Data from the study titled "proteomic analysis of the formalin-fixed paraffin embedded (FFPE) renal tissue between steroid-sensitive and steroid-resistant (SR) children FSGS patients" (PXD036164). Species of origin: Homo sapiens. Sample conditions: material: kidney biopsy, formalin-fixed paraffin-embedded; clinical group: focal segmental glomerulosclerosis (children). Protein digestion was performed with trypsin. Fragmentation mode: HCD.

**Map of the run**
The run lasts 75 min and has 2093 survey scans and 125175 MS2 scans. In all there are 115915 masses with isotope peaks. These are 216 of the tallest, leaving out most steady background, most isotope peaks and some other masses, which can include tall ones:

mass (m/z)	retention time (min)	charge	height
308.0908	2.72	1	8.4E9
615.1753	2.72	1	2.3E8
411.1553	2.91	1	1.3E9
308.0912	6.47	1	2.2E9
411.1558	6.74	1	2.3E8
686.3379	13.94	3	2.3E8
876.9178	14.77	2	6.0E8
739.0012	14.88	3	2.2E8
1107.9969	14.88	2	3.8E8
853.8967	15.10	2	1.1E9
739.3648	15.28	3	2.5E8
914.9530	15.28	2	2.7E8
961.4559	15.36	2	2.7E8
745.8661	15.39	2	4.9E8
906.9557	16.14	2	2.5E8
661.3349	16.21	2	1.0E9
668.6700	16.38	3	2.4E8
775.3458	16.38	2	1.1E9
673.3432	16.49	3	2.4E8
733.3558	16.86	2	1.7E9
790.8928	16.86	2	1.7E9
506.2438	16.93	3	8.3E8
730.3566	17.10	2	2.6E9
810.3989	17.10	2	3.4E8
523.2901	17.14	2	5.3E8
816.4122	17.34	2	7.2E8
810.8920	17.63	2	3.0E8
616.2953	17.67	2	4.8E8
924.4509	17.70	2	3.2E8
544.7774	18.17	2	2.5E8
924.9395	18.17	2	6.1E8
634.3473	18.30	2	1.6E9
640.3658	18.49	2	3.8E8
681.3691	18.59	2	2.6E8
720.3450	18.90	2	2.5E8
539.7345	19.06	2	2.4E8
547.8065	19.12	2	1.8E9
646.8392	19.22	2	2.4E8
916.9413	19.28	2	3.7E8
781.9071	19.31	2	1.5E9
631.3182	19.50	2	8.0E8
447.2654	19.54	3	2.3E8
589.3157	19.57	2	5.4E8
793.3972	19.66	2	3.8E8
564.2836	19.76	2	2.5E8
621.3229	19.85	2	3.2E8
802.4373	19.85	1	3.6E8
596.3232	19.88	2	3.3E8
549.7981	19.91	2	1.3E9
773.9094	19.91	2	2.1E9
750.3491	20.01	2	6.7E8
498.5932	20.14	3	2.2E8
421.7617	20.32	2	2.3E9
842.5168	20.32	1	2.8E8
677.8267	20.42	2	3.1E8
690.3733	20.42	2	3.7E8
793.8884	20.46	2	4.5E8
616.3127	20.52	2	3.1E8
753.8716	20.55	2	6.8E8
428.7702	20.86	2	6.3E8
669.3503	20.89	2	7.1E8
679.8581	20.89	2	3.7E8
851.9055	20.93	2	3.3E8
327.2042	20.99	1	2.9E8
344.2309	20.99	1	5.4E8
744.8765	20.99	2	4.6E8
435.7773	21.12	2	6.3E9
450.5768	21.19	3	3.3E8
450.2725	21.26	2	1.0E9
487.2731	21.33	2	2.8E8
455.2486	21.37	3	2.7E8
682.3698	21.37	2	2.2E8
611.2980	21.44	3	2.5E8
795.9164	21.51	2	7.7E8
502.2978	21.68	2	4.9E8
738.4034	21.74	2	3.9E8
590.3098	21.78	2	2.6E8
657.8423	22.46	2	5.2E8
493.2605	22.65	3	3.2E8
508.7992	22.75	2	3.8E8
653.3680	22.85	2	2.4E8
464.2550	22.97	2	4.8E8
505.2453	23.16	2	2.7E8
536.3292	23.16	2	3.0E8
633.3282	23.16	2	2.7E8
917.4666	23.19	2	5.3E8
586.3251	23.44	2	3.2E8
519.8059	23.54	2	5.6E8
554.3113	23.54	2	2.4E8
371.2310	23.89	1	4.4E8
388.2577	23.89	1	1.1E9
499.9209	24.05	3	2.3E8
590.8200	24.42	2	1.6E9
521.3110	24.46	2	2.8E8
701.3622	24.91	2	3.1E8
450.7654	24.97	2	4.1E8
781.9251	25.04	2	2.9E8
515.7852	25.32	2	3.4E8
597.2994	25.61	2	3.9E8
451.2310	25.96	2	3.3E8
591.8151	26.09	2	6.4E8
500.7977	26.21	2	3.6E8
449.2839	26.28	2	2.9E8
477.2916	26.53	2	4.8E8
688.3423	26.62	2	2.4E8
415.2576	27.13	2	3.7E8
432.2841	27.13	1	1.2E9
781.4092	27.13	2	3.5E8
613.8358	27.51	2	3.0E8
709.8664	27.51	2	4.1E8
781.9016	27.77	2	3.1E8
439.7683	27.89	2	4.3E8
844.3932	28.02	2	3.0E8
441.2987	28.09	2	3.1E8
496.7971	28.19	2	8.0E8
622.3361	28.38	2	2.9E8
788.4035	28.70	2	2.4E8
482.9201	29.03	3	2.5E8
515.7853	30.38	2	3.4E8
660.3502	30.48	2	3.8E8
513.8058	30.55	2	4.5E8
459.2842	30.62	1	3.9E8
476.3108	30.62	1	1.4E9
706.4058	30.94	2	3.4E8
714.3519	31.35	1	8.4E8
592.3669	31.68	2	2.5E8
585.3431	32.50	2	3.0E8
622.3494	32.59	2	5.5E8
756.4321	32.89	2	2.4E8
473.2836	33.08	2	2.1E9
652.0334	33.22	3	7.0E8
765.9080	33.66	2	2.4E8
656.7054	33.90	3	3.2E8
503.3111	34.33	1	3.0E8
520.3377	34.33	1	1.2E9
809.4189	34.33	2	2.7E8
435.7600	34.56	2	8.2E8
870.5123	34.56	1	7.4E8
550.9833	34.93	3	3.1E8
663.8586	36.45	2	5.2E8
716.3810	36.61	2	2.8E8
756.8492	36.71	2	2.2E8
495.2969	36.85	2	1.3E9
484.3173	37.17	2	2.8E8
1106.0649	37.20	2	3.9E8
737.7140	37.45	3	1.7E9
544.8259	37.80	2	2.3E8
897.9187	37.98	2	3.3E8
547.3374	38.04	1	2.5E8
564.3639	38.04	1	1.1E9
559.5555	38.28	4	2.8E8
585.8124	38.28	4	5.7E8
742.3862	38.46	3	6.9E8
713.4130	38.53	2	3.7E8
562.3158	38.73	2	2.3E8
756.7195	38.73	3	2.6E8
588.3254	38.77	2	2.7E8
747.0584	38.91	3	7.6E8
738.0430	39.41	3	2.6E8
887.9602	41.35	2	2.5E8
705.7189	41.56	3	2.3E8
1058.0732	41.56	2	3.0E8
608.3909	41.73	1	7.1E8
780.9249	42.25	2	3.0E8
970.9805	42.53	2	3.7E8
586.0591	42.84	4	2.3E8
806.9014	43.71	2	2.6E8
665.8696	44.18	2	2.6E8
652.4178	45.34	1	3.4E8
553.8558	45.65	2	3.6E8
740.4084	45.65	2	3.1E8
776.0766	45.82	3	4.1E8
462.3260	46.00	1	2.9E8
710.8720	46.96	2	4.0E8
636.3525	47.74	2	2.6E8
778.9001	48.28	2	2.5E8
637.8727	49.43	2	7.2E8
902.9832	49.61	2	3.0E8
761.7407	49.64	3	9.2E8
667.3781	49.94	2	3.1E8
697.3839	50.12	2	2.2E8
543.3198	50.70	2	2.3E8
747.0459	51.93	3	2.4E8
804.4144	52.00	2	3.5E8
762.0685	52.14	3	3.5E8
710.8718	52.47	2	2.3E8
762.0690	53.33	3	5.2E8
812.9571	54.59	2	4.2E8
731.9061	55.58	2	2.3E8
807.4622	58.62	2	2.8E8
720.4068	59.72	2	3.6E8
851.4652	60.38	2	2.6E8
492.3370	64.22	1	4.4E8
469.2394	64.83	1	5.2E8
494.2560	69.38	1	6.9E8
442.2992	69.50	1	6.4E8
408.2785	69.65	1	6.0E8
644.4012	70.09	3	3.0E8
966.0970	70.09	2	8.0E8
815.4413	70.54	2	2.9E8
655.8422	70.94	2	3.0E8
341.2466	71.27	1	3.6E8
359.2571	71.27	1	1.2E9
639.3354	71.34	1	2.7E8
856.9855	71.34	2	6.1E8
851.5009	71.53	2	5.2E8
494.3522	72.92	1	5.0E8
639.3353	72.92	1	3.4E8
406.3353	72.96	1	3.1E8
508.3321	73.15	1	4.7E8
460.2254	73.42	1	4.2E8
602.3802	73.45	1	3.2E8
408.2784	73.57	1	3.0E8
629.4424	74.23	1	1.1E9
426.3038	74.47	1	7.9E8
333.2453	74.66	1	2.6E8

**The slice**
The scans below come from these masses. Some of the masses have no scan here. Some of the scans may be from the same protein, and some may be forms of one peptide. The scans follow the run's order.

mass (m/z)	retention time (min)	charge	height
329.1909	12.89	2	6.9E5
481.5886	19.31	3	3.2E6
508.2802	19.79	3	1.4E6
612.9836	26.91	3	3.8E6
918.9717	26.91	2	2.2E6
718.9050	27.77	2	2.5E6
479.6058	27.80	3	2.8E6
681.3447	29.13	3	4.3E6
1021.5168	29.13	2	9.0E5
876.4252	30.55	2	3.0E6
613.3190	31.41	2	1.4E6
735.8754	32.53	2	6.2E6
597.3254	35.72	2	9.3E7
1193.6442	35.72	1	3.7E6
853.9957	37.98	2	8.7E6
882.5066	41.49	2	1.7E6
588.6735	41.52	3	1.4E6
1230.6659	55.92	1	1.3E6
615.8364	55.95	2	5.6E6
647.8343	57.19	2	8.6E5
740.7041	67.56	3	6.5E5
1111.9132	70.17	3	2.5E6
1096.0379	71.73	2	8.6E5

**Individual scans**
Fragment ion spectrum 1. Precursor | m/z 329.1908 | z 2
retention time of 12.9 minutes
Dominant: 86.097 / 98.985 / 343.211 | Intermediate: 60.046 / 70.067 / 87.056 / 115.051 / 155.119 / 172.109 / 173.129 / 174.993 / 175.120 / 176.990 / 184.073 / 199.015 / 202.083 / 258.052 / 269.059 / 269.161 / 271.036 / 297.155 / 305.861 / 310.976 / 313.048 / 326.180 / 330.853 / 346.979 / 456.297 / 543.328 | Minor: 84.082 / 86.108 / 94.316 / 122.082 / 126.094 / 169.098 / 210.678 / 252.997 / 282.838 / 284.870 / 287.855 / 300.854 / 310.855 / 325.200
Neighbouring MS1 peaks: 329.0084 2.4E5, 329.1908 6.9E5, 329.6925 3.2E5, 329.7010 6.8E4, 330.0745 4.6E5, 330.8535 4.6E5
Top hit: GGSLPAR
Conf.: 95%
Not ruled out: none
Ion assignments:
* 175.120 = y1
* 343.211 = y3
* 456.297 = y4
* 543.328 = y5
* 115.051 = b2
* 202.083 = b3
* 325.200 = y3-H2O
* 326.180 = y3-NH3
* 184.073 = b3-H2O
* 297.155 = b4-H2O
* 87.056 = a2
* 169.098 = internal-PA
* 60.046 = immonium S
* 70.067 = immonium P
* 86.097 = immonium L/I

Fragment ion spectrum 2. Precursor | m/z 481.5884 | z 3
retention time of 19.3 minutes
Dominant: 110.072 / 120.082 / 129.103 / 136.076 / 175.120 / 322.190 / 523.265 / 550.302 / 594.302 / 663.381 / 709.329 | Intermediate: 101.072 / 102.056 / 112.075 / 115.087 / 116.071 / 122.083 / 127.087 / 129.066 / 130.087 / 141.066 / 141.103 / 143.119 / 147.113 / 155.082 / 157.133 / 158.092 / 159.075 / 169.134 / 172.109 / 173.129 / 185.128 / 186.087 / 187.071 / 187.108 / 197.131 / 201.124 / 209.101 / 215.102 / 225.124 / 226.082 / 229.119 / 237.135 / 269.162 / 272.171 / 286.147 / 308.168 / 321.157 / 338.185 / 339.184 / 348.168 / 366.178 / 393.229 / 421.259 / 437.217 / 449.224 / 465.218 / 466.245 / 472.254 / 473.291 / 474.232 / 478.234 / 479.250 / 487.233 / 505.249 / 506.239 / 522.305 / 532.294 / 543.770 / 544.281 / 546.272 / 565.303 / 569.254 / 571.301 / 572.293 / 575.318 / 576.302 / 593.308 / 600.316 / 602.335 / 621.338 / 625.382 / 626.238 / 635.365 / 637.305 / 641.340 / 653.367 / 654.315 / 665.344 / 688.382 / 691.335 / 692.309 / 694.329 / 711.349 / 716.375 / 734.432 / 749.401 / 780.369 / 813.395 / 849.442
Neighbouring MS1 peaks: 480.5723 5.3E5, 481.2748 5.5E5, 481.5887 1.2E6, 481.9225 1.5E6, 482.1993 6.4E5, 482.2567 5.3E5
Top hit: IAHVELADAGQYR
Conf.: 99%
Not ruled out: none
Ion assignments:
* 175.120 = y1
* 338.185 = y2
* 466.245 = y3
* 523.265 = y4
* 594.302 = y5
* 709.329 = y6
* 780.369 = y7
* 665.344 = y12²⁺
* 185.128 = b2
* 322.190 = b3
* 421.259 = b4
* 550.302 = b5
* 663.381 = b6
* 734.432 = b7
* 849.442 = b8
* 158.092 = y1-NH3
* 321.157 = y2-NH3
* 449.224 = y3-NH3
* 506.239 = y4-NH3
* 692.309 = y6-NH3
* 532.294 = b5-H2O
* 544.281 = b11-H2O²⁺
* 157.133 = a2
* 522.305 = a5
* 129.066 = internal-AG
* 186.087 = internal-GQ
* 187.071 = internal-AD
* 201.124 = internal-VE-CO
* 229.119 = internal-VE
* 237.135 = internal-HV
* 348.168 = internal-HVE-H2O
* 366.178 = internal-HVE
* 437.217 = internal-AHVE
* 101.072 = immonium Q
* 102.056 = immonium E
* 110.072 = immonium H
* 136.076 = immonium Y

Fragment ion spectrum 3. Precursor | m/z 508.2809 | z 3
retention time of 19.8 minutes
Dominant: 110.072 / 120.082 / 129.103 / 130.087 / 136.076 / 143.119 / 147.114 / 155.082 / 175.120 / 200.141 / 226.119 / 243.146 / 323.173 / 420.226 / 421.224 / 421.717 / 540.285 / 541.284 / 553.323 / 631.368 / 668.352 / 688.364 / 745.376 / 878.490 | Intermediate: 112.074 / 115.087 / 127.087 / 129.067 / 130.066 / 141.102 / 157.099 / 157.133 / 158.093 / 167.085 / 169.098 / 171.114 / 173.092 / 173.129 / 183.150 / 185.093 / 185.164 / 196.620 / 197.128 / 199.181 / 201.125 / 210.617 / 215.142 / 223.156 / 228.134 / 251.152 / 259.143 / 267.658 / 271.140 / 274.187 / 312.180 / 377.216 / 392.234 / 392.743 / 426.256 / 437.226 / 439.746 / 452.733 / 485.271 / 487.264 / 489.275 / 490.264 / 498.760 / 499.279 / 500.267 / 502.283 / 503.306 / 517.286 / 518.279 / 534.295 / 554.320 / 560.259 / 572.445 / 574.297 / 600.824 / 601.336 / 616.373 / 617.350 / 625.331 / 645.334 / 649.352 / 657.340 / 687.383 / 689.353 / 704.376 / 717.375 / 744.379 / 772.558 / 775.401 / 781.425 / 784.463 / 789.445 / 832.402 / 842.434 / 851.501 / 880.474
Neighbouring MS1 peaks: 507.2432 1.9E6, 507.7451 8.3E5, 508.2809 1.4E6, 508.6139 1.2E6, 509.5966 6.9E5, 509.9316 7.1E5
Top hit: PGAPPPQPLDLQHR
Conf.: 99%
Not ruled out: none
Ion assignments:
* 175.120 = y1
* 312.180 = y2
* 553.323 = y4
* 668.352 = y5
* 781.425 = y6
* 878.490 = y7
* 439.746 = y7²⁺
* 600.824 = y10²⁺
* 649.352 = y11²⁺
* 155.082 = b2
* 226.119 = b3
* 323.173 = b4
* 420.226 = b5
* 517.286 = b6
* 645.334 = b7
* 158.093 = y1-NH3
* 704.376 = y13-H2O²⁺
* 127.087 = a2
* 392.234 = a5
* 110.072 = immonium H

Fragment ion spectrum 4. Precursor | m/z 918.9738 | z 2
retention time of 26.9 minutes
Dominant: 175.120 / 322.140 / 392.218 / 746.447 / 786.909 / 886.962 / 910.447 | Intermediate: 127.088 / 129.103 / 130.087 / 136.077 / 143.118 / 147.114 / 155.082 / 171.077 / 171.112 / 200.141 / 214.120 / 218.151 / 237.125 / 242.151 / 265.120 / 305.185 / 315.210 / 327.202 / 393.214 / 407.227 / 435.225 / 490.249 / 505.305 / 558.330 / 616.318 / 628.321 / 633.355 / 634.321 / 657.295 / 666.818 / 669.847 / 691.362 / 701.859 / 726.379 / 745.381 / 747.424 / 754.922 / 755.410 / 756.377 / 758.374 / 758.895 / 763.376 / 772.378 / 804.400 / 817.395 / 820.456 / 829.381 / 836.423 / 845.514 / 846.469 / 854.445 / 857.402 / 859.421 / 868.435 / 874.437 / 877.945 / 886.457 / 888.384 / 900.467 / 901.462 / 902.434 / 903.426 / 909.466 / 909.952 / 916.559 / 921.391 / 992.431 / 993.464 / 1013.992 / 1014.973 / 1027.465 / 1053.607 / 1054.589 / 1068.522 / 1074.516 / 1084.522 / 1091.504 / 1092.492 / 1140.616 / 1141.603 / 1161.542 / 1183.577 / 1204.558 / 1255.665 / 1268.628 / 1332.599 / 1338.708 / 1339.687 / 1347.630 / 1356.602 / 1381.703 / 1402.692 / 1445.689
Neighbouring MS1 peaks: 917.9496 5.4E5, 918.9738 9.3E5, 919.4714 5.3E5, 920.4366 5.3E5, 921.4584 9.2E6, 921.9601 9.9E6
Top hit: TYGLM[Oxidation]DSHAVLQISSAK
Conf.: 99%
Not ruled out: none
Ion assignments:
* 147.114 = y1
* 218.151 = y2
* 305.185 = y3
* 392.218 = y4
* 505.305 = y5
* 633.355 = y6
* 746.447 = y7
* 845.514 = y8
* 916.559 = y9
* 1053.607 = y10
* 1140.616 = y11
* 1255.665 = y12
* 1402.692 = y13
* 701.859 = y13²⁺
* 786.909 = y15²⁺
* 868.435 = y16²⁺
* 265.120 = b2
* 322.140 = b3
* 435.225 = b4
* 921.391 = b8
* 992.431 = b9
* 1091.504 = b10
* 1204.558 = b11
* 1332.599 = b12
* 666.818 = b12²⁺
* 1445.689 = b13
* 129.103 = y1-H2O
* 130.087 = y1-NH3
* 200.141 = y2-H2O
* 616.318 = y6-NH3
* 1338.708 = y13-CH4SO
* 859.421 = y16-H2O²⁺
* 1268.628 = b12-CH4SO
* 758.374 = b14-NH3²⁺
* 237.125 = a2
* 407.227 = a4
* 886.962 = prec-CH4SO²⁺
* 909.952 = prec-H2O²⁺
* 910.447 = prec-NH3²⁺
* 143.118 = internal-GL-CO
* 171.112 = internal-GL
* 242.151 = internal-LQ
* 136.077 = immonium Y

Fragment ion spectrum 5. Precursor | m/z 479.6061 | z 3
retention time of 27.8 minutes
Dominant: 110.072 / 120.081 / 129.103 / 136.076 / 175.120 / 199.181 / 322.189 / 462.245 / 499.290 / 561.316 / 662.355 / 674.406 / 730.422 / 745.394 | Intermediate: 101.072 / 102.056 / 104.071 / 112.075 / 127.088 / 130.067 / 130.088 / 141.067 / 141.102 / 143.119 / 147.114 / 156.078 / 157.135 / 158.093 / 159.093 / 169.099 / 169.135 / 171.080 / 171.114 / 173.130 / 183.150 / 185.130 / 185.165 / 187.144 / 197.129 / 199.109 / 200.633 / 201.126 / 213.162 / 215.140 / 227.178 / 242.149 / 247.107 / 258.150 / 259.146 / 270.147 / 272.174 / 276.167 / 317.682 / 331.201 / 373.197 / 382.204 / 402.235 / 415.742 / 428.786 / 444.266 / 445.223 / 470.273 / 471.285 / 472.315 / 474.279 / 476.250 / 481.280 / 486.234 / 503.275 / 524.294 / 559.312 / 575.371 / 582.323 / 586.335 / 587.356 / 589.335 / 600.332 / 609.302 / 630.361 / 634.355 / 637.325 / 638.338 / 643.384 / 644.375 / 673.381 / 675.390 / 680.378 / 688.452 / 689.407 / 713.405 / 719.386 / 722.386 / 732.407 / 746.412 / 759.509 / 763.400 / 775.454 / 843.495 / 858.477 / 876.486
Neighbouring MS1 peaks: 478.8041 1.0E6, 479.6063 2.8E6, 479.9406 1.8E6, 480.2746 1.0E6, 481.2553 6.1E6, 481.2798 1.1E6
Top hit: SK[Dimethyl]SPAYTLVWTR
Conf.: 85%
Not ruled out: none
Ion assignments:
* 175.120 = y1
* 276.167 = y2
* 462.245 = y3
* 561.316 = y4
* 674.406 = y5
* 775.454 = y6
* 675.390 = y11²⁺
* 331.201 = b3
* 499.290 = b5
* 662.355 = b6
* 763.400 = b7
* 382.204 = b7²⁺
* 876.486 = b8
* 158.093 = y1-NH3
* 445.223 = y3-NH3
* 481.280 = b5-H2O
* 745.394 = b7-H2O
* 373.197 = b7-H2O²⁺
* 858.477 = b8-H2O
* 634.355 = a6
* 136.076 = immonium Y
* 159.093 = immonium W

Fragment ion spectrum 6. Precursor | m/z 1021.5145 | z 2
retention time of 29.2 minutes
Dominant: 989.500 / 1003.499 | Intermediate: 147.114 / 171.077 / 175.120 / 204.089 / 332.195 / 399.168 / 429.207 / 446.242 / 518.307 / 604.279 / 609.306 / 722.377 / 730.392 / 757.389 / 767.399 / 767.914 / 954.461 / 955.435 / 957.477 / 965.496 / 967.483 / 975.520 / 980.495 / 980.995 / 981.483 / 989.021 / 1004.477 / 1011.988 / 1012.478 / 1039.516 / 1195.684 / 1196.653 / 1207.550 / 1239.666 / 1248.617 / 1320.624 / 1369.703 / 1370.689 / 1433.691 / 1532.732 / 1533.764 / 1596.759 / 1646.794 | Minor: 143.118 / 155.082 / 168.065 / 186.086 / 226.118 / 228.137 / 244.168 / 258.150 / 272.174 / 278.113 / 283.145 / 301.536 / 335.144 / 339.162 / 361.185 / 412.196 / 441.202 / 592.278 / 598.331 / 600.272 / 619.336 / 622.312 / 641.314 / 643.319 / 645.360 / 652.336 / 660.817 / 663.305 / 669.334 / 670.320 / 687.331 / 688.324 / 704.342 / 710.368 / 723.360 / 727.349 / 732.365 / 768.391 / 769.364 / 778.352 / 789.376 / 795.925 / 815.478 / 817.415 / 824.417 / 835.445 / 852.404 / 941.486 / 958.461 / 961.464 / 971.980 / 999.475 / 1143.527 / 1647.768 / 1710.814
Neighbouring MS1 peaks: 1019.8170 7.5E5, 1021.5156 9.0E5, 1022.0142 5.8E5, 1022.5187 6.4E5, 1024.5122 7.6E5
Top hit: ITFRPDSADGM[Oxidation]LLYNGQK
Conf.: 99%
Not ruled out: none
Ion assignments:
* 147.114 = y1
* 332.195 = y3
* 446.242 = y4
* 609.306 = y5
* 722.377 = y6
* 1039.516 = y9
* 518.307 = b4
* 730.392 = b6
* 817.415 = b7
* 1003.499 = b9
* 1207.550 = b11
* 604.279 = b11²⁺
* 1320.624 = b12
* 660.817 = b12²⁺
* 1433.691 = b13
* 1596.759 = b14
* 1710.814 = b15
* 258.150 = y2-NH3
* 429.207 = y4-NH3
* 592.278 = y5-NH3
* 975.520 = y9-CH4SO
* 1248.617 = y12-CH4SO
* 598.331 = b5-NH3
* 1369.703 = b13-CH4SO
* 989.500 = prec-CH4SO²⁺

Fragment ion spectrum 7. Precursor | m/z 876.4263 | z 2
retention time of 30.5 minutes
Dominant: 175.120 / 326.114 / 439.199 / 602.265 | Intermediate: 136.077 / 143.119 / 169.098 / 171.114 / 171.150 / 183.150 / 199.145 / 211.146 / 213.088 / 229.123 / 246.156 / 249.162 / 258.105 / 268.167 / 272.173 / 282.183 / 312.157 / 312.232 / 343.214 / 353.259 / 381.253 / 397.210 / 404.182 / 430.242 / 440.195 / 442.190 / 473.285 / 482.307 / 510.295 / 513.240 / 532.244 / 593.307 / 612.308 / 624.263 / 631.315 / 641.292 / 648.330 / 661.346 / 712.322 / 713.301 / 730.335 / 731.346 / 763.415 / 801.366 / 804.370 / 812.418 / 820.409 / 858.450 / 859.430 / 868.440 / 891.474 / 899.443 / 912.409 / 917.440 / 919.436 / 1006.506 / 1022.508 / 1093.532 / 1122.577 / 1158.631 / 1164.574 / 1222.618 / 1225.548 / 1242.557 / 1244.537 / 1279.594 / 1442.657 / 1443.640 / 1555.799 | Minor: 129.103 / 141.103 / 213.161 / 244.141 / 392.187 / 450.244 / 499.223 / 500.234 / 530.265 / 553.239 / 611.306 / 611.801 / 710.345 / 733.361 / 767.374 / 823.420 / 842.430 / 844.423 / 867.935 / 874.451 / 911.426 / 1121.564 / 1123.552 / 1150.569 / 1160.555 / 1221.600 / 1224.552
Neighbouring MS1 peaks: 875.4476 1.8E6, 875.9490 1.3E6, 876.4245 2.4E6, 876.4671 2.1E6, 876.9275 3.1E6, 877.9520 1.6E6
Top hit: LPAVEPTDQAQYLC[Trioxidation]R
Conf.: 90%
Not ruled out: none
Ion assignments:
* 175.120 = y1
* 326.114 = y2
* 439.199 = y3
* 602.265 = y4
* 801.366 = y6
* 1242.557 = y10
* 211.146 = b2
* 282.183 = b3
* 381.253 = b4
* 510.295 = b5
* 823.420 = b8
* 1022.508 = b10
* 1150.569 = b11
* 713.301 = y5-NH3
* 1224.552 = y10-H2O
* 183.150 = a2
* 353.259 = a4
* 141.103 = internal-PA-CO
* 143.119 = internal-AV-CO
* 169.098 = internal-PA
* 171.114 = internal-AV
* 268.167 = internal-PAV
* 397.210 = internal-PAVE
* 641.292 = internal-PTDQAQ
* 136.077 = immonium Y
* 1225.548 = y10-H2O isotope

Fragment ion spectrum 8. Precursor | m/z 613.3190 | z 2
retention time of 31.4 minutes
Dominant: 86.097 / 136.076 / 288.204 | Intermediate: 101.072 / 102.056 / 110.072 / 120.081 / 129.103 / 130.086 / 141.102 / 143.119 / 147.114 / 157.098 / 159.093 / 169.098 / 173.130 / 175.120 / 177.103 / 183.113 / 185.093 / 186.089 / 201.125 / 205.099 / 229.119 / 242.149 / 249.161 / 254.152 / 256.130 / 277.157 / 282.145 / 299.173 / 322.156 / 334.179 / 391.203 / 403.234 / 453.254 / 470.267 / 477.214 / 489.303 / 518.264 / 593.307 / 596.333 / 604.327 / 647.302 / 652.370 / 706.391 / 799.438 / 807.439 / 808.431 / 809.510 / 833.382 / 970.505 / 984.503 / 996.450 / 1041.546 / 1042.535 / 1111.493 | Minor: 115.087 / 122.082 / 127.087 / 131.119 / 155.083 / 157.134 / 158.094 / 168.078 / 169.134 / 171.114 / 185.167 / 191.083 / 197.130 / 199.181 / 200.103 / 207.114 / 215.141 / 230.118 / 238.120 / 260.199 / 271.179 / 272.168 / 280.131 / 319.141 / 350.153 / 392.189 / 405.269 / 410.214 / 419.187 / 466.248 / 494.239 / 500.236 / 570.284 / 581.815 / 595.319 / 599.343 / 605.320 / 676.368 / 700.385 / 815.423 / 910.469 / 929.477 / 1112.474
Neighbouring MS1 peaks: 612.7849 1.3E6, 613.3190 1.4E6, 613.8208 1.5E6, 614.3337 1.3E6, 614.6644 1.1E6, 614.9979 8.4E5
Top hit: SPAYTLVW[Dioxidation]TR
Conf.: 90%
Not ruled out: none
Ion assignments:
* 175.120 = y1
* 494.239 = y3
* 593.307 = y4
* 706.391 = y5
* 807.439 = y6
* 970.505 = y7
* 1041.546 = y8
* 185.093 = b2
* 256.130 = b3
* 158.094 = y1-NH3
* 477.214 = y3-NH3
* 238.120 = b3-H2O
* 157.098 = a2
* 86.097 = immonium L/I
* 136.076 = immonium Y
* 159.093 = immonium W

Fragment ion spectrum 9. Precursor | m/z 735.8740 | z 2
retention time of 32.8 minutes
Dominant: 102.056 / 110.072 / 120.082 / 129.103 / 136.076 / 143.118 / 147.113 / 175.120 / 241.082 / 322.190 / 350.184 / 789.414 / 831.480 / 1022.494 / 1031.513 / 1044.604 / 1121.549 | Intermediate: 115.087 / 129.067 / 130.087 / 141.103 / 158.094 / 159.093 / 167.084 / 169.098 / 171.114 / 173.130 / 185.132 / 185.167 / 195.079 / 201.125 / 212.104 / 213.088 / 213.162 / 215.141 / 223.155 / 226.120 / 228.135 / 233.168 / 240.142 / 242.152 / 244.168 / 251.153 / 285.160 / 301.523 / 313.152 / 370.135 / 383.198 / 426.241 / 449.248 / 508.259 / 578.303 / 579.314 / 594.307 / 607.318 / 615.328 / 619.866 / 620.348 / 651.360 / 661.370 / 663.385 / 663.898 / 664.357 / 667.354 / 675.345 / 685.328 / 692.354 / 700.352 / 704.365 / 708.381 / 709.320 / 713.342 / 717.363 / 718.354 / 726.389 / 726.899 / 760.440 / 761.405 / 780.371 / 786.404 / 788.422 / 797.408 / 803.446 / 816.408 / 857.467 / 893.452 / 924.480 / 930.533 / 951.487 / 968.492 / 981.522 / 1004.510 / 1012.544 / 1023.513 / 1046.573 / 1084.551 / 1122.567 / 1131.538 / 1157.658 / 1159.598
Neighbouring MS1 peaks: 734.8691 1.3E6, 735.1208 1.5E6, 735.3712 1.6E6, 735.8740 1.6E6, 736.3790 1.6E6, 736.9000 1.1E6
Compared with scan 2, this peptide measures about 27.99 Da heavier. The peaks in common include scan 2's y1, y5, y6 and y7. Shifted by that mass: scan 2's b3 to 350.184, b4 to 449.248, b5 to 578.303.
Top hit: [Formyl]-IAHVELADAGQYR
Conf.: 80%
Not ruled out: none
Ion assignments:
* 175.120 = y1
* 594.307 = y5
* 709.320 = y6
* 780.371 = y7
* 893.452 = y8
* 1022.494 = y9
* 1121.549 = y10
* 350.184 = b3
* 449.248 = b4
* 578.303 = b5
* 158.094 = y1-NH3
* 185.132 = a2
* 322.190 = a3
* 102.056 = immonium E
* 110.072 = immonium H
* 136.076 = immonium Y

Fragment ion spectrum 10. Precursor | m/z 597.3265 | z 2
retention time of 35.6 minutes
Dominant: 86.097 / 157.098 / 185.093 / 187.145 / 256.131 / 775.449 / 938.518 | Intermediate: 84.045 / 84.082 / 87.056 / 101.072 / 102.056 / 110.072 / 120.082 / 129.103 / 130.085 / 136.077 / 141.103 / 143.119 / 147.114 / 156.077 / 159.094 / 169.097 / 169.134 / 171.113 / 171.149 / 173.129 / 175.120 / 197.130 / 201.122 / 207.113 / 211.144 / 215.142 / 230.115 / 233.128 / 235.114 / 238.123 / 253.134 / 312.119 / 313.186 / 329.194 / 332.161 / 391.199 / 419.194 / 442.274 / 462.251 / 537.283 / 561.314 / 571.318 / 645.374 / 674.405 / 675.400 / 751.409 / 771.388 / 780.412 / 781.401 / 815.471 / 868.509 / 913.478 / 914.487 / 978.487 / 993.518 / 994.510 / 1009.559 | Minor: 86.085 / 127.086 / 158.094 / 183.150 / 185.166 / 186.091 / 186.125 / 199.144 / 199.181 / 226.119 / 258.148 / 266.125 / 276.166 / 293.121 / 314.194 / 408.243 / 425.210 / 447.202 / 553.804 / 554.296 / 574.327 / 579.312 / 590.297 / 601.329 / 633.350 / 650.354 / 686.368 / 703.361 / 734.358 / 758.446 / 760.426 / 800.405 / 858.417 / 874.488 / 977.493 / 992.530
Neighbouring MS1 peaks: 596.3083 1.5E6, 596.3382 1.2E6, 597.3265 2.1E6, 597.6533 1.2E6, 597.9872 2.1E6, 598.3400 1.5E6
Against scan 8, the neutral mass is about 31.98 Da lighter. Recurring here: that scan's b2, b3 and y1. Shifted by that mass: that scan's y3 to 462.251, y4 to 561.314, y5 to 674.405, y6 to 775.449, y7 to 938.518.
Top hit: SPAYTLVWTR
Conf.: 99%
Not ruled out: none
Ion assignments:
* 175.120 = y1
* 276.166 = y2
* 462.251 = y3
* 561.314 = y4
* 674.405 = y5
* 775.449 = y6
* 938.518 = y7
* 1009.559 = y8
* 553.804 = y9²⁺
* 185.093 = b2
* 256.131 = b3
* 419.194 = b4
* 158.094 = y1-NH3
* 329.194 = y5-NH3²⁺
* 992.530 = y8-NH3
* 238.123 = b3-H2O
* 157.098 = a2
* 391.199 = a4
* 141.103 = internal-PA-CO
* 169.097 = internal-PA
* 187.145 = internal-TL-CO
* 197.130 = internal-TL-H2O
* 215.142 = internal-TL
* 332.161 = internal-PAY
* 86.097 = immonium L/I
* 136.077 = immonium Y
* 159.094 = immonium W

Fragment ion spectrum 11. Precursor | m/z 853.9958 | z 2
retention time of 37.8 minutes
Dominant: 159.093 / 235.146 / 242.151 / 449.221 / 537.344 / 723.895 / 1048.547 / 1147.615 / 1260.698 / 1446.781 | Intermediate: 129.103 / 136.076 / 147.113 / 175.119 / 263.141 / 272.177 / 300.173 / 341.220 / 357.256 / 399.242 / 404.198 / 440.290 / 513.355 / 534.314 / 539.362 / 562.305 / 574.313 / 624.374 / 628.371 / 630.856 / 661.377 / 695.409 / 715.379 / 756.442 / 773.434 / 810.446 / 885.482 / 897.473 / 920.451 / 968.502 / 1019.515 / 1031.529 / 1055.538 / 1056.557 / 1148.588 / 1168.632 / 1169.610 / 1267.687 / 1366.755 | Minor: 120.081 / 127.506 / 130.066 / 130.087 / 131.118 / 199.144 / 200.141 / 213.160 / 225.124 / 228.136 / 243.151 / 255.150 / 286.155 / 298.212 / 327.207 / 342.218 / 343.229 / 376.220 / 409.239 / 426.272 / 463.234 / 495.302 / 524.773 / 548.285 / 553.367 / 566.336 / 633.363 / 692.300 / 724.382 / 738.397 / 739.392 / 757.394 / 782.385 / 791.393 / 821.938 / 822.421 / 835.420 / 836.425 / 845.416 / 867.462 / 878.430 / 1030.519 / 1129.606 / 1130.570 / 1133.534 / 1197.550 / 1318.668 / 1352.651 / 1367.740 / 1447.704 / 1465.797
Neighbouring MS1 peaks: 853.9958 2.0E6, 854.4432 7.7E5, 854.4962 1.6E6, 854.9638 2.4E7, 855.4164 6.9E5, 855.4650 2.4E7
Top hit: IQVVVLSASDASPPPVK
Conf.: 99%
Not ruled out: none
Ion assignments:
* 147.113 = y1
* 343.229 = y3
* 537.344 = y5
* 624.374 = y6
* 695.409 = y7
* 810.446 = y8
* 897.473 = y9
* 968.502 = y10
* 1055.538 = y11
* 1168.632 = y12
* 1366.755 = y14
* 1465.797 = y15
* 242.151 = b2
* 341.220 = b3
* 440.290 = b4
* 539.362 = b5
* 1267.687 = b13
* 129.103 = y1-H2O
* 130.087 = y1-NH3
* 225.124 = b2-NH3
* 298.212 = internal-VVV
* 327.207 = internal-QVV
* 426.272 = internal-QVVV
Probably mixed in: YVWLVYEQDRPLK (2+, m/z 854.96): b2 263.141, b3 449.221, y4 513.355, b4 562.305, b5 661.377, y6 756.442, y7 885.482, y8 1048.547, y9 1147.615, y10 1260.698, y11 1446.781

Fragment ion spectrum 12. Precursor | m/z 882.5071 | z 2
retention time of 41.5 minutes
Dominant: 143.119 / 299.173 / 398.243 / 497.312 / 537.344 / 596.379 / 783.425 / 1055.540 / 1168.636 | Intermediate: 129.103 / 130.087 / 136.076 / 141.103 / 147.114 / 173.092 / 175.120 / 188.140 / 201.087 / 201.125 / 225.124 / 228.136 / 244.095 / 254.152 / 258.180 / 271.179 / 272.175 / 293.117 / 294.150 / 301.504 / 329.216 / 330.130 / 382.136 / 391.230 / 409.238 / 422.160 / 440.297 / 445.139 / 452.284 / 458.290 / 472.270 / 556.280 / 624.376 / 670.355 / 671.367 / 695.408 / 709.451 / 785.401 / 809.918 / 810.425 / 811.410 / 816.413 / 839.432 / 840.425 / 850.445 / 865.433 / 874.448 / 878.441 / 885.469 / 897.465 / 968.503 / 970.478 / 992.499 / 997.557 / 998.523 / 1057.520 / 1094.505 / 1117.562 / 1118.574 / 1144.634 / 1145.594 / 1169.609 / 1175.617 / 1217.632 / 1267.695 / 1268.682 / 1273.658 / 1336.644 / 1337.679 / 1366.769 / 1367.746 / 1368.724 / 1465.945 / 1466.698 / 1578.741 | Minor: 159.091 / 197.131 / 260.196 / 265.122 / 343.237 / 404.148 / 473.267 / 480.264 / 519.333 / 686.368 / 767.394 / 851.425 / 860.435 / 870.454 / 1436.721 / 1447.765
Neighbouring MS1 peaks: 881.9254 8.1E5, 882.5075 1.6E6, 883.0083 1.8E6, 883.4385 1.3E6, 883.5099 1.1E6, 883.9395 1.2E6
Compared with scan 11, the neutral mass is about 57.02 Da heavier. The peaks in common include scan 11's y5, y6, y7, y9, y10, y11, y12 and y14. Moved by the same mass: scan 11's b2 to 299.173, b3 to 398.243, b4 to 497.312, b5 to 596.379.
Top hit: [Carbamidomethyl]-IQVVVLSASDASPPPVK
Conf.: 75%
Not ruled out: none
Ion assignments:
* 147.114 = y1
* 343.237 = y3
* 440.297 = y4
* 537.344 = y5
* 624.376 = y6
* 695.408 = y7
* 810.425 = y8
* 897.465 = y9
* 968.503 = y10
* 1055.540 = y11
* 1168.636 = y12
* 1267.695 = y13
* 1366.769 = y14
* 299.173 = b2
* 398.243 = b3
* 497.312 = b4
* 596.379 = b5
* 709.451 = b6
* 129.103 = y1-H2O
* 130.087 = y1-NH3
* 143.119 = a1
* 271.179 = a2
* 197.131 = internal-PV
* 201.125 = internal-LS
* 228.136 = internal-QV

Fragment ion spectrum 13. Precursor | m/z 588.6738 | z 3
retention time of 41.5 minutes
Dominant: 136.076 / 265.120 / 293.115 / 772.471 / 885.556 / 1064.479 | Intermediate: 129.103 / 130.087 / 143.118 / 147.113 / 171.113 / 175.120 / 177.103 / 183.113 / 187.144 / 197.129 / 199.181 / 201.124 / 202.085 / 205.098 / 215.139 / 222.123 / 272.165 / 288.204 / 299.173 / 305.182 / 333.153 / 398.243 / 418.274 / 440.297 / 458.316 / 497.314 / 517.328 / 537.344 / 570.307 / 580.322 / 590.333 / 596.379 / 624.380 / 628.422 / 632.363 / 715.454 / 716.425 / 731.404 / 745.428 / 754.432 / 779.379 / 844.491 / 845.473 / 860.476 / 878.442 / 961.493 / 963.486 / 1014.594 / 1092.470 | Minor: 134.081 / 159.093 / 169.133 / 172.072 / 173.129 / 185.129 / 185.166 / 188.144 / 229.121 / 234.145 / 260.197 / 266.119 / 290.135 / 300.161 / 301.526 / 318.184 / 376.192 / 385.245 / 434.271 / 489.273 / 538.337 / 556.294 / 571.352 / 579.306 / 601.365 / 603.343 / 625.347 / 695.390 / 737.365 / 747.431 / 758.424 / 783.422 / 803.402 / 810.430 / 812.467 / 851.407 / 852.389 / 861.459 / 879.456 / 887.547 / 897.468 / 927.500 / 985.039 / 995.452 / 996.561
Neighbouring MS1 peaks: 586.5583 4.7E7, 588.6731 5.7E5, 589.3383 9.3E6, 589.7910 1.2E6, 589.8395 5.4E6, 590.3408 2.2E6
Top hit: [Carbamidomethyl]-IQVVVLSASDASPPPVK
Conf.: 40%
Not ruled out: none
Ion assignments:
* 147.113 = y1
* 537.344 = y5
* 624.380 = y6
* 810.430 = y8
* 897.468 = y9
* 171.113 = b1
* 299.173 = b2
* 398.243 = b3
* 497.314 = b4
* 596.379 = b5
* 129.103 = y1-H2O
* 130.087 = y1-NH3
* 879.456 = y9-H2O
* 625.347 = y13-H2O²⁺
* 143.118 = a1

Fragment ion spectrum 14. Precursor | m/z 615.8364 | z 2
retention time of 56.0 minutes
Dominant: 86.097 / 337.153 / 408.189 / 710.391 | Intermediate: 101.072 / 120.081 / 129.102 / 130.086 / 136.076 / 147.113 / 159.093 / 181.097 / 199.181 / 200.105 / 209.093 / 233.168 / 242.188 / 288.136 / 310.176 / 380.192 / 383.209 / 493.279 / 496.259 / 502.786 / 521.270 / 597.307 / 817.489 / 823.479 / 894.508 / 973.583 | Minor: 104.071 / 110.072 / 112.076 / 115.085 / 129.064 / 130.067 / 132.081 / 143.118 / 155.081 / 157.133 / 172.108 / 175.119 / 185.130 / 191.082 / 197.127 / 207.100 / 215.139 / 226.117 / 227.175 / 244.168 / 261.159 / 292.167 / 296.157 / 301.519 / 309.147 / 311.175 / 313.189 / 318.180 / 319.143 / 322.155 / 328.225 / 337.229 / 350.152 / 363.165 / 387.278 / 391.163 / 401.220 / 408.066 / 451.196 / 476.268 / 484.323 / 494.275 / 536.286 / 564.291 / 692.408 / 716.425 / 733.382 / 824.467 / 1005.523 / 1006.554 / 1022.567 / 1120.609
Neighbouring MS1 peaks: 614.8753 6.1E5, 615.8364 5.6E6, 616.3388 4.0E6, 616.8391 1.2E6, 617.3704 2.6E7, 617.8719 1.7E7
Top hit: [Gln->pyro-Glu]-QPQAIITWYK
Conf.: 99%
Not ruled out: none
Ion assignments:
* 147.113 = y1
* 310.176 = y2
* 496.259 = y3
* 597.307 = y4
* 710.391 = y5
* 823.479 = y6
* 894.508 = y7
* 1022.567 = y8
* 209.093 = b2
* 337.153 = b3
* 408.189 = b4
* 521.270 = b5
* 129.102 = y1-H2O
* 130.086 = y1-NH3
* 292.167 = y2-H2O
* 502.786 = y8-H2O²⁺
* 191.082 = b2-H2O
* 319.143 = b3-H2O
* 391.163 = b4-NH3
* 181.097 = a2
* 380.192 = a4
* 493.279 = a5
* 157.133 = internal-AI-CO
* 172.108 = internal-QA-CO
* 185.130 = internal-AI
* 199.181 = internal-II-CO
* 200.105 = internal-QA
* 215.139 = internal-IT
* 227.175 = internal-II
* 288.136 = internal-TW
* 313.189 = internal-QAI
* 322.155 = internal-WY-CO
* 328.225 = internal-IIT
* 350.152 = internal-WY
* 383.209 = internal-ITW-H2O
* 401.220 = internal-ITW
* 86.097 = immonium L/I
* 101.072 = immonium Q
* 136.076 = immonium Y
* 159.093 = immonium W

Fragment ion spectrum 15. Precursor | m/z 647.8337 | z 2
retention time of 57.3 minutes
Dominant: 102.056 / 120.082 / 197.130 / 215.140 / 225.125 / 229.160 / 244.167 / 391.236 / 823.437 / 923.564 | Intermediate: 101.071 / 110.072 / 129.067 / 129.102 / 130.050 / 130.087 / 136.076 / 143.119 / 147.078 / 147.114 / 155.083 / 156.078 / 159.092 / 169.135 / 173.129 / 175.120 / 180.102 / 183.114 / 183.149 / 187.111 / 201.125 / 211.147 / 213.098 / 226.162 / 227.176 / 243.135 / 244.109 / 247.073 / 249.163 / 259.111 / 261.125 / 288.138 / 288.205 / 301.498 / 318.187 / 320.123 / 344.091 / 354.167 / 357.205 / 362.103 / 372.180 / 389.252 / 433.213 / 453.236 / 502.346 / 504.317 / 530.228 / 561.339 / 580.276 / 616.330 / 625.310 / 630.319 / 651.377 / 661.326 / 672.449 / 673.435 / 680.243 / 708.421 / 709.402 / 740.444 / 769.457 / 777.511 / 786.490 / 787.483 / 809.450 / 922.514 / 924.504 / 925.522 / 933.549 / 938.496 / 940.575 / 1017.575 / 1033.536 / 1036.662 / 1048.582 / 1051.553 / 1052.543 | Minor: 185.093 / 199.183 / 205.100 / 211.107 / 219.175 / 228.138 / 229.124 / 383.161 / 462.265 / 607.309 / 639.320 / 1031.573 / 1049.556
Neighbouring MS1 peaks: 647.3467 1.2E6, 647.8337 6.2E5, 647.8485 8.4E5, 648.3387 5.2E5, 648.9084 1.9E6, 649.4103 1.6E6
Top hit: [Formyl]-AM[Oxidation]DFNGILTIR
Conf.: 75%
Not ruled out: none
Ion assignments:
* 175.120 = y1
* 288.205 = y2
* 389.252 = y3
* 672.449 = y6
* 786.490 = y7
* 933.549 = y8
* 1048.582 = y9
* 247.073 = b2
* 362.103 = b3
* 680.243 = b6
* 769.457 = y7-NH3
* 344.091 = b3-H2O
* 639.320 = prec-NH3²⁺
* 120.082 = immonium F

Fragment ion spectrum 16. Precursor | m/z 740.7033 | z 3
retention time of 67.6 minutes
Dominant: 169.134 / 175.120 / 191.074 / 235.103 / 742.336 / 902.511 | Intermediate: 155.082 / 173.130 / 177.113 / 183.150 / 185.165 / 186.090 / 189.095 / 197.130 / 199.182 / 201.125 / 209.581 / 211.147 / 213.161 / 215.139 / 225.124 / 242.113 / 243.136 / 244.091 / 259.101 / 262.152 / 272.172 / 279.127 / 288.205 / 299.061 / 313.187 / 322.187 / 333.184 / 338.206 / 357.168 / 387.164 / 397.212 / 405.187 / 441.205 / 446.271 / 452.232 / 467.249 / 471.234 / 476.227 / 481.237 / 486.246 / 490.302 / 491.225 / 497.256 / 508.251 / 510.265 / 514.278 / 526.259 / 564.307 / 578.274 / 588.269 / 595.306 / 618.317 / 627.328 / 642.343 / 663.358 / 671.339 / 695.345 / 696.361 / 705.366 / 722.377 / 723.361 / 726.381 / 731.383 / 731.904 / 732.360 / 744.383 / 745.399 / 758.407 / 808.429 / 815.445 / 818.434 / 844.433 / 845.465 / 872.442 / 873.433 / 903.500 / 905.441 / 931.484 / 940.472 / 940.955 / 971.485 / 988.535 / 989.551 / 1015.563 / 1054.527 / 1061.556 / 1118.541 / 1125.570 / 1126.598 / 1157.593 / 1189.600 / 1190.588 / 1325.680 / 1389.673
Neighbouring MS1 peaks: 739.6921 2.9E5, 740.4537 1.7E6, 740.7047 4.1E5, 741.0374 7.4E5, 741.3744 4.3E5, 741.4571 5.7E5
Top hit: SGPVEDFVSLAM[Oxidation]VGGH[Carbamidomethyl]LEFR
Conf.: 45%
Not ruled out: SGPVEDFVSLAM[Oxidation]VGGHLE[Carbamidomethyl]FR, 25%
Ion assignments for the first candidate:
* 175.120 = y1
* 322.187 = y2
* 564.307 = y4
* 758.407 = y5
* 872.442 = y7
* 1118.541 = y9
* 1189.600 = y10
* 1389.673 = y12
* 695.345 = y12²⁺
* 818.434 = y14²⁺
* 940.472 = y16²⁺
* 242.113 = b3
* 663.358 = y12-CH4SO²⁺
* 940.955 = b18-H2O²⁺

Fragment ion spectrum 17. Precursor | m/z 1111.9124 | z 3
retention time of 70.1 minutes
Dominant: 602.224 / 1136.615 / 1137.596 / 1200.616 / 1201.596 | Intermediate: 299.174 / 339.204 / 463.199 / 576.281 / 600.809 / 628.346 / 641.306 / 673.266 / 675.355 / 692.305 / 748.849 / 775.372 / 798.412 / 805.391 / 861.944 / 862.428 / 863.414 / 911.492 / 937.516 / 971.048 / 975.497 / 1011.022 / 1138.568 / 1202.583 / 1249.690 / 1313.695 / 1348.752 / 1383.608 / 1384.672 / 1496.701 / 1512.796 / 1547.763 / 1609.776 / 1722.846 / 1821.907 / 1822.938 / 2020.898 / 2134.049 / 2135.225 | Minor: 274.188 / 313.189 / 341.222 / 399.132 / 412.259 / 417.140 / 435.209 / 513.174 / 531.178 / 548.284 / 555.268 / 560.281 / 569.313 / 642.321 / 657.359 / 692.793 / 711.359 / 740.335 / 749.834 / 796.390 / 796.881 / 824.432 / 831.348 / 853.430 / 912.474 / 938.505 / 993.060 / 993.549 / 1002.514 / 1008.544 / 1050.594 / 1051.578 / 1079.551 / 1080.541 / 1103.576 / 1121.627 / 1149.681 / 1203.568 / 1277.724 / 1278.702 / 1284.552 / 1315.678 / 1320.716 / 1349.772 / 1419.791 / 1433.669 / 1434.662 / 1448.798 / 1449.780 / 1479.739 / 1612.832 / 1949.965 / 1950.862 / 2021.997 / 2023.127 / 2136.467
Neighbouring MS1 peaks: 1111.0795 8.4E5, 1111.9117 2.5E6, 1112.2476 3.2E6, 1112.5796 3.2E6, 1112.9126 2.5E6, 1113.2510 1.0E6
Top hit: C[Pyro-carbamidomethyl]TATNAAGTTQSHVLLLVQALPQISM[Oxidation]PQEVR
Conf.: 70%
Not ruled out: none
Ion assignments:
* 274.188 = y2
* 628.346 = y5
* 775.372 = y6
* 862.428 = y7
* 975.497 = y8
* 1103.576 = y9
* 1200.616 = y10
* 600.809 = y10²⁺
* 1313.695 = y11
* 657.359 = y11²⁺
* 1512.796 = y13
* 417.140 = b4
* 531.178 = b5
* 602.224 = b6
* 673.266 = b7
* 831.348 = b9
* 1284.552 = b13
* 1383.608 = b14
* 692.305 = b14²⁺
* 1496.701 = b15
* 748.849 = b15²⁺
* 1609.776 = b16
* 805.391 = b16²⁺
* 1722.846 = b17
* 861.944 = b17²⁺
* 1821.907 = b18
* 1949.965 = b19
* 1011.022 = b20²⁺
* 798.412 = y7-CH4SO
* 1136.615 = y10-CH4SO
* 1249.690 = y11-CH4SO
* 1448.798 = y13-CH4SO
* 399.132 = b4-H2O
* 513.174 = b5-H2O
* 740.335 = b15-NH3²⁺
* 796.390 = b16-H2O²⁺
* 796.881 = b16-NH3²⁺
* 853.430 = b17-NH3²⁺
* 1002.514 = b20-NH3²⁺
* 299.174 = internal-VQA
* 313.189 = internal-QAL
* 339.204 = internal-LPQ
* 341.222 = internal-LVQ
* 412.259 = internal-LVQA

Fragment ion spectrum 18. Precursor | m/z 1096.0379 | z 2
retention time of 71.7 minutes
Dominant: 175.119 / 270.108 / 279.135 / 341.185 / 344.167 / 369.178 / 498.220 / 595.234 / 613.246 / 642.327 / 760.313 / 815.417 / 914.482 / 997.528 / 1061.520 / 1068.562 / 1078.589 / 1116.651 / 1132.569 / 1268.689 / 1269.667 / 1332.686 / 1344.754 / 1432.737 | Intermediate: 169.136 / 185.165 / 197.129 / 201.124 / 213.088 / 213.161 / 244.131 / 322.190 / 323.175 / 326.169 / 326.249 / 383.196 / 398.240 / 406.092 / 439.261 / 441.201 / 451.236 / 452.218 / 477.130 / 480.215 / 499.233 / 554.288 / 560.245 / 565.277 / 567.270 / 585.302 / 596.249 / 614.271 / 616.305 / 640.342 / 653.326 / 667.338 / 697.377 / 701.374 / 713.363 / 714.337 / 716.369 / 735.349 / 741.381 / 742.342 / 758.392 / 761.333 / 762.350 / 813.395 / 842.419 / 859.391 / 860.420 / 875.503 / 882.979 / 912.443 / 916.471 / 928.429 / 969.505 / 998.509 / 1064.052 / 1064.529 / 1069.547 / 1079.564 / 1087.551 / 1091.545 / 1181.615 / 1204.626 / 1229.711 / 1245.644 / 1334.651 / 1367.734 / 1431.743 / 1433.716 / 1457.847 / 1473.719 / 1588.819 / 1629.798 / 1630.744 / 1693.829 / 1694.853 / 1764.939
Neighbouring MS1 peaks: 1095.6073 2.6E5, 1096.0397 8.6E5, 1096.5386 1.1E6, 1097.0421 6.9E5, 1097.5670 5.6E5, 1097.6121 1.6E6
Top hit: [Formyl]-SGPVEDFVSLAM[Oxidation]VGGHLEFR
Conf.: 90%
Not ruled out: none
Ion assignments:
* 175.119 = y1
* 322.190 = y2
* 451.236 = y3
* 701.374 = y5
* 758.392 = y6
* 815.417 = y7
* 914.482 = y8
* 1061.520 = y9
* 1132.569 = y10
* 1245.644 = y11
* 1332.686 = y12
* 1431.743 = y13
* 716.369 = y13²⁺
* 1693.829 = y15
* 270.108 = b3
* 369.178 = b4
* 498.220 = b5
* 613.246 = b6
* 760.313 = b7
* 859.391 = b8
* 741.381 = y6-NH3
* 997.528 = y9-CH4SO
* 1068.562 = y10-CH4SO
* 480.215 = b5-H2O
* 595.234 = b6-H2O
* 341.185 = a4
* 326.169 = internal-PVE
* 383.196 = internal-GPVE
* 441.201 = internal-PVED
* 1432.737 = y13 isotope

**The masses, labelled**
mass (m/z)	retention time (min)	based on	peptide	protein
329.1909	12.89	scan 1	GGSLPAR	HSPG2
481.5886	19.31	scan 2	IAHVELADAGQYR	HSPG2
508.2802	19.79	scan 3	PGAPPPQPLDLQHR	HSPG2
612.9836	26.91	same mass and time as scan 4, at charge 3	TYGLM[Oxidation]DSHAVLQISSAK	HSPG2
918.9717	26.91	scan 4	TYGLM[Oxidation]DSHAVLQISSAK	HSPG2
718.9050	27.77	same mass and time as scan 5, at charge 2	SK[Dimethyl]SPAYTLVWTR	HSPG2
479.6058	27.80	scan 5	SK[Dimethyl]SPAYTLVWTR	HSPG2
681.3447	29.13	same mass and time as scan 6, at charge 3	ITFRPDSADGM[Oxidation]LLYNGQK	HSPG2
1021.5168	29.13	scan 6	ITFRPDSADGM[Oxidation]LLYNGQK	HSPG2
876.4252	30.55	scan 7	LPAVEPTDQAQYLC[Trioxidation]R	HSPG2
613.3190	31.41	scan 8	SPAYTLVW[Dioxidation]TR	HSPG2
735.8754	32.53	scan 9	[Formyl]-IAHVELADAGQYR (uncertain)	HSPG2, if the peptide is right
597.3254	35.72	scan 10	SPAYTLVWTR	HSPG2
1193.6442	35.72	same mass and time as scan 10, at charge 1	SPAYTLVWTR	HSPG2
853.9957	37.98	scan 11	IQVVVLSASDASPPPVK	HSPG2
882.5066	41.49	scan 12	[Carbamidomethyl]-IQVVVLSASDASPPPVK (uncertain)	HSPG2, if the peptide is right
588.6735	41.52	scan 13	[Carbamidomethyl]-IQVVVLSASDASPPPVK (only a guess)	HSPG2, if the peptide is right
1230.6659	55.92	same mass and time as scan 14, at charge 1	[Gln->pyro-Glu]-QPQAIITWYK	HSPG2
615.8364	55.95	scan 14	[Gln->pyro-Glu]-QPQAIITWYK	HSPG2
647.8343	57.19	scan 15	[Formyl]-AM[Oxidation]DFNGILTIR (uncertain)	HSPG2, if the peptide is right
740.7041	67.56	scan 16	SGPVEDFVSLAM[Oxidation]VGGH[Carbamidomethyl]LEFR (only a guess)	HSPG2, if the peptide is right
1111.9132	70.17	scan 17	C[Pyro-carbamidomethyl]TATNAAGTTQSHVLLLVQALPQISM[Oxidation]PQEVR (uncertain)	HSPG2, if the peptide is right
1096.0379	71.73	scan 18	[Formyl]-SGPVEDFVSLAM[Oxidation]VGGHLEFR	HSPG2

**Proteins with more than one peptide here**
- Scans 1, 2, 3, 4, 5, 6, 7, 8, 10, 11, 14 and 18: 11 peptides of Basement membrane-specific heparan sulfate proteoglycan core protein (HSPG2, P98160). These scans cover residues 1797-1808, 1920-1934, 2038-2054, 2189-2195, 2656-2665, 3160-3176, 3542-3554, 3690-3707, 3973-3992 and 4366-4379 of its 4391 residues. Scans 9, 12, 13, 15, 16 and 17 may belong here too.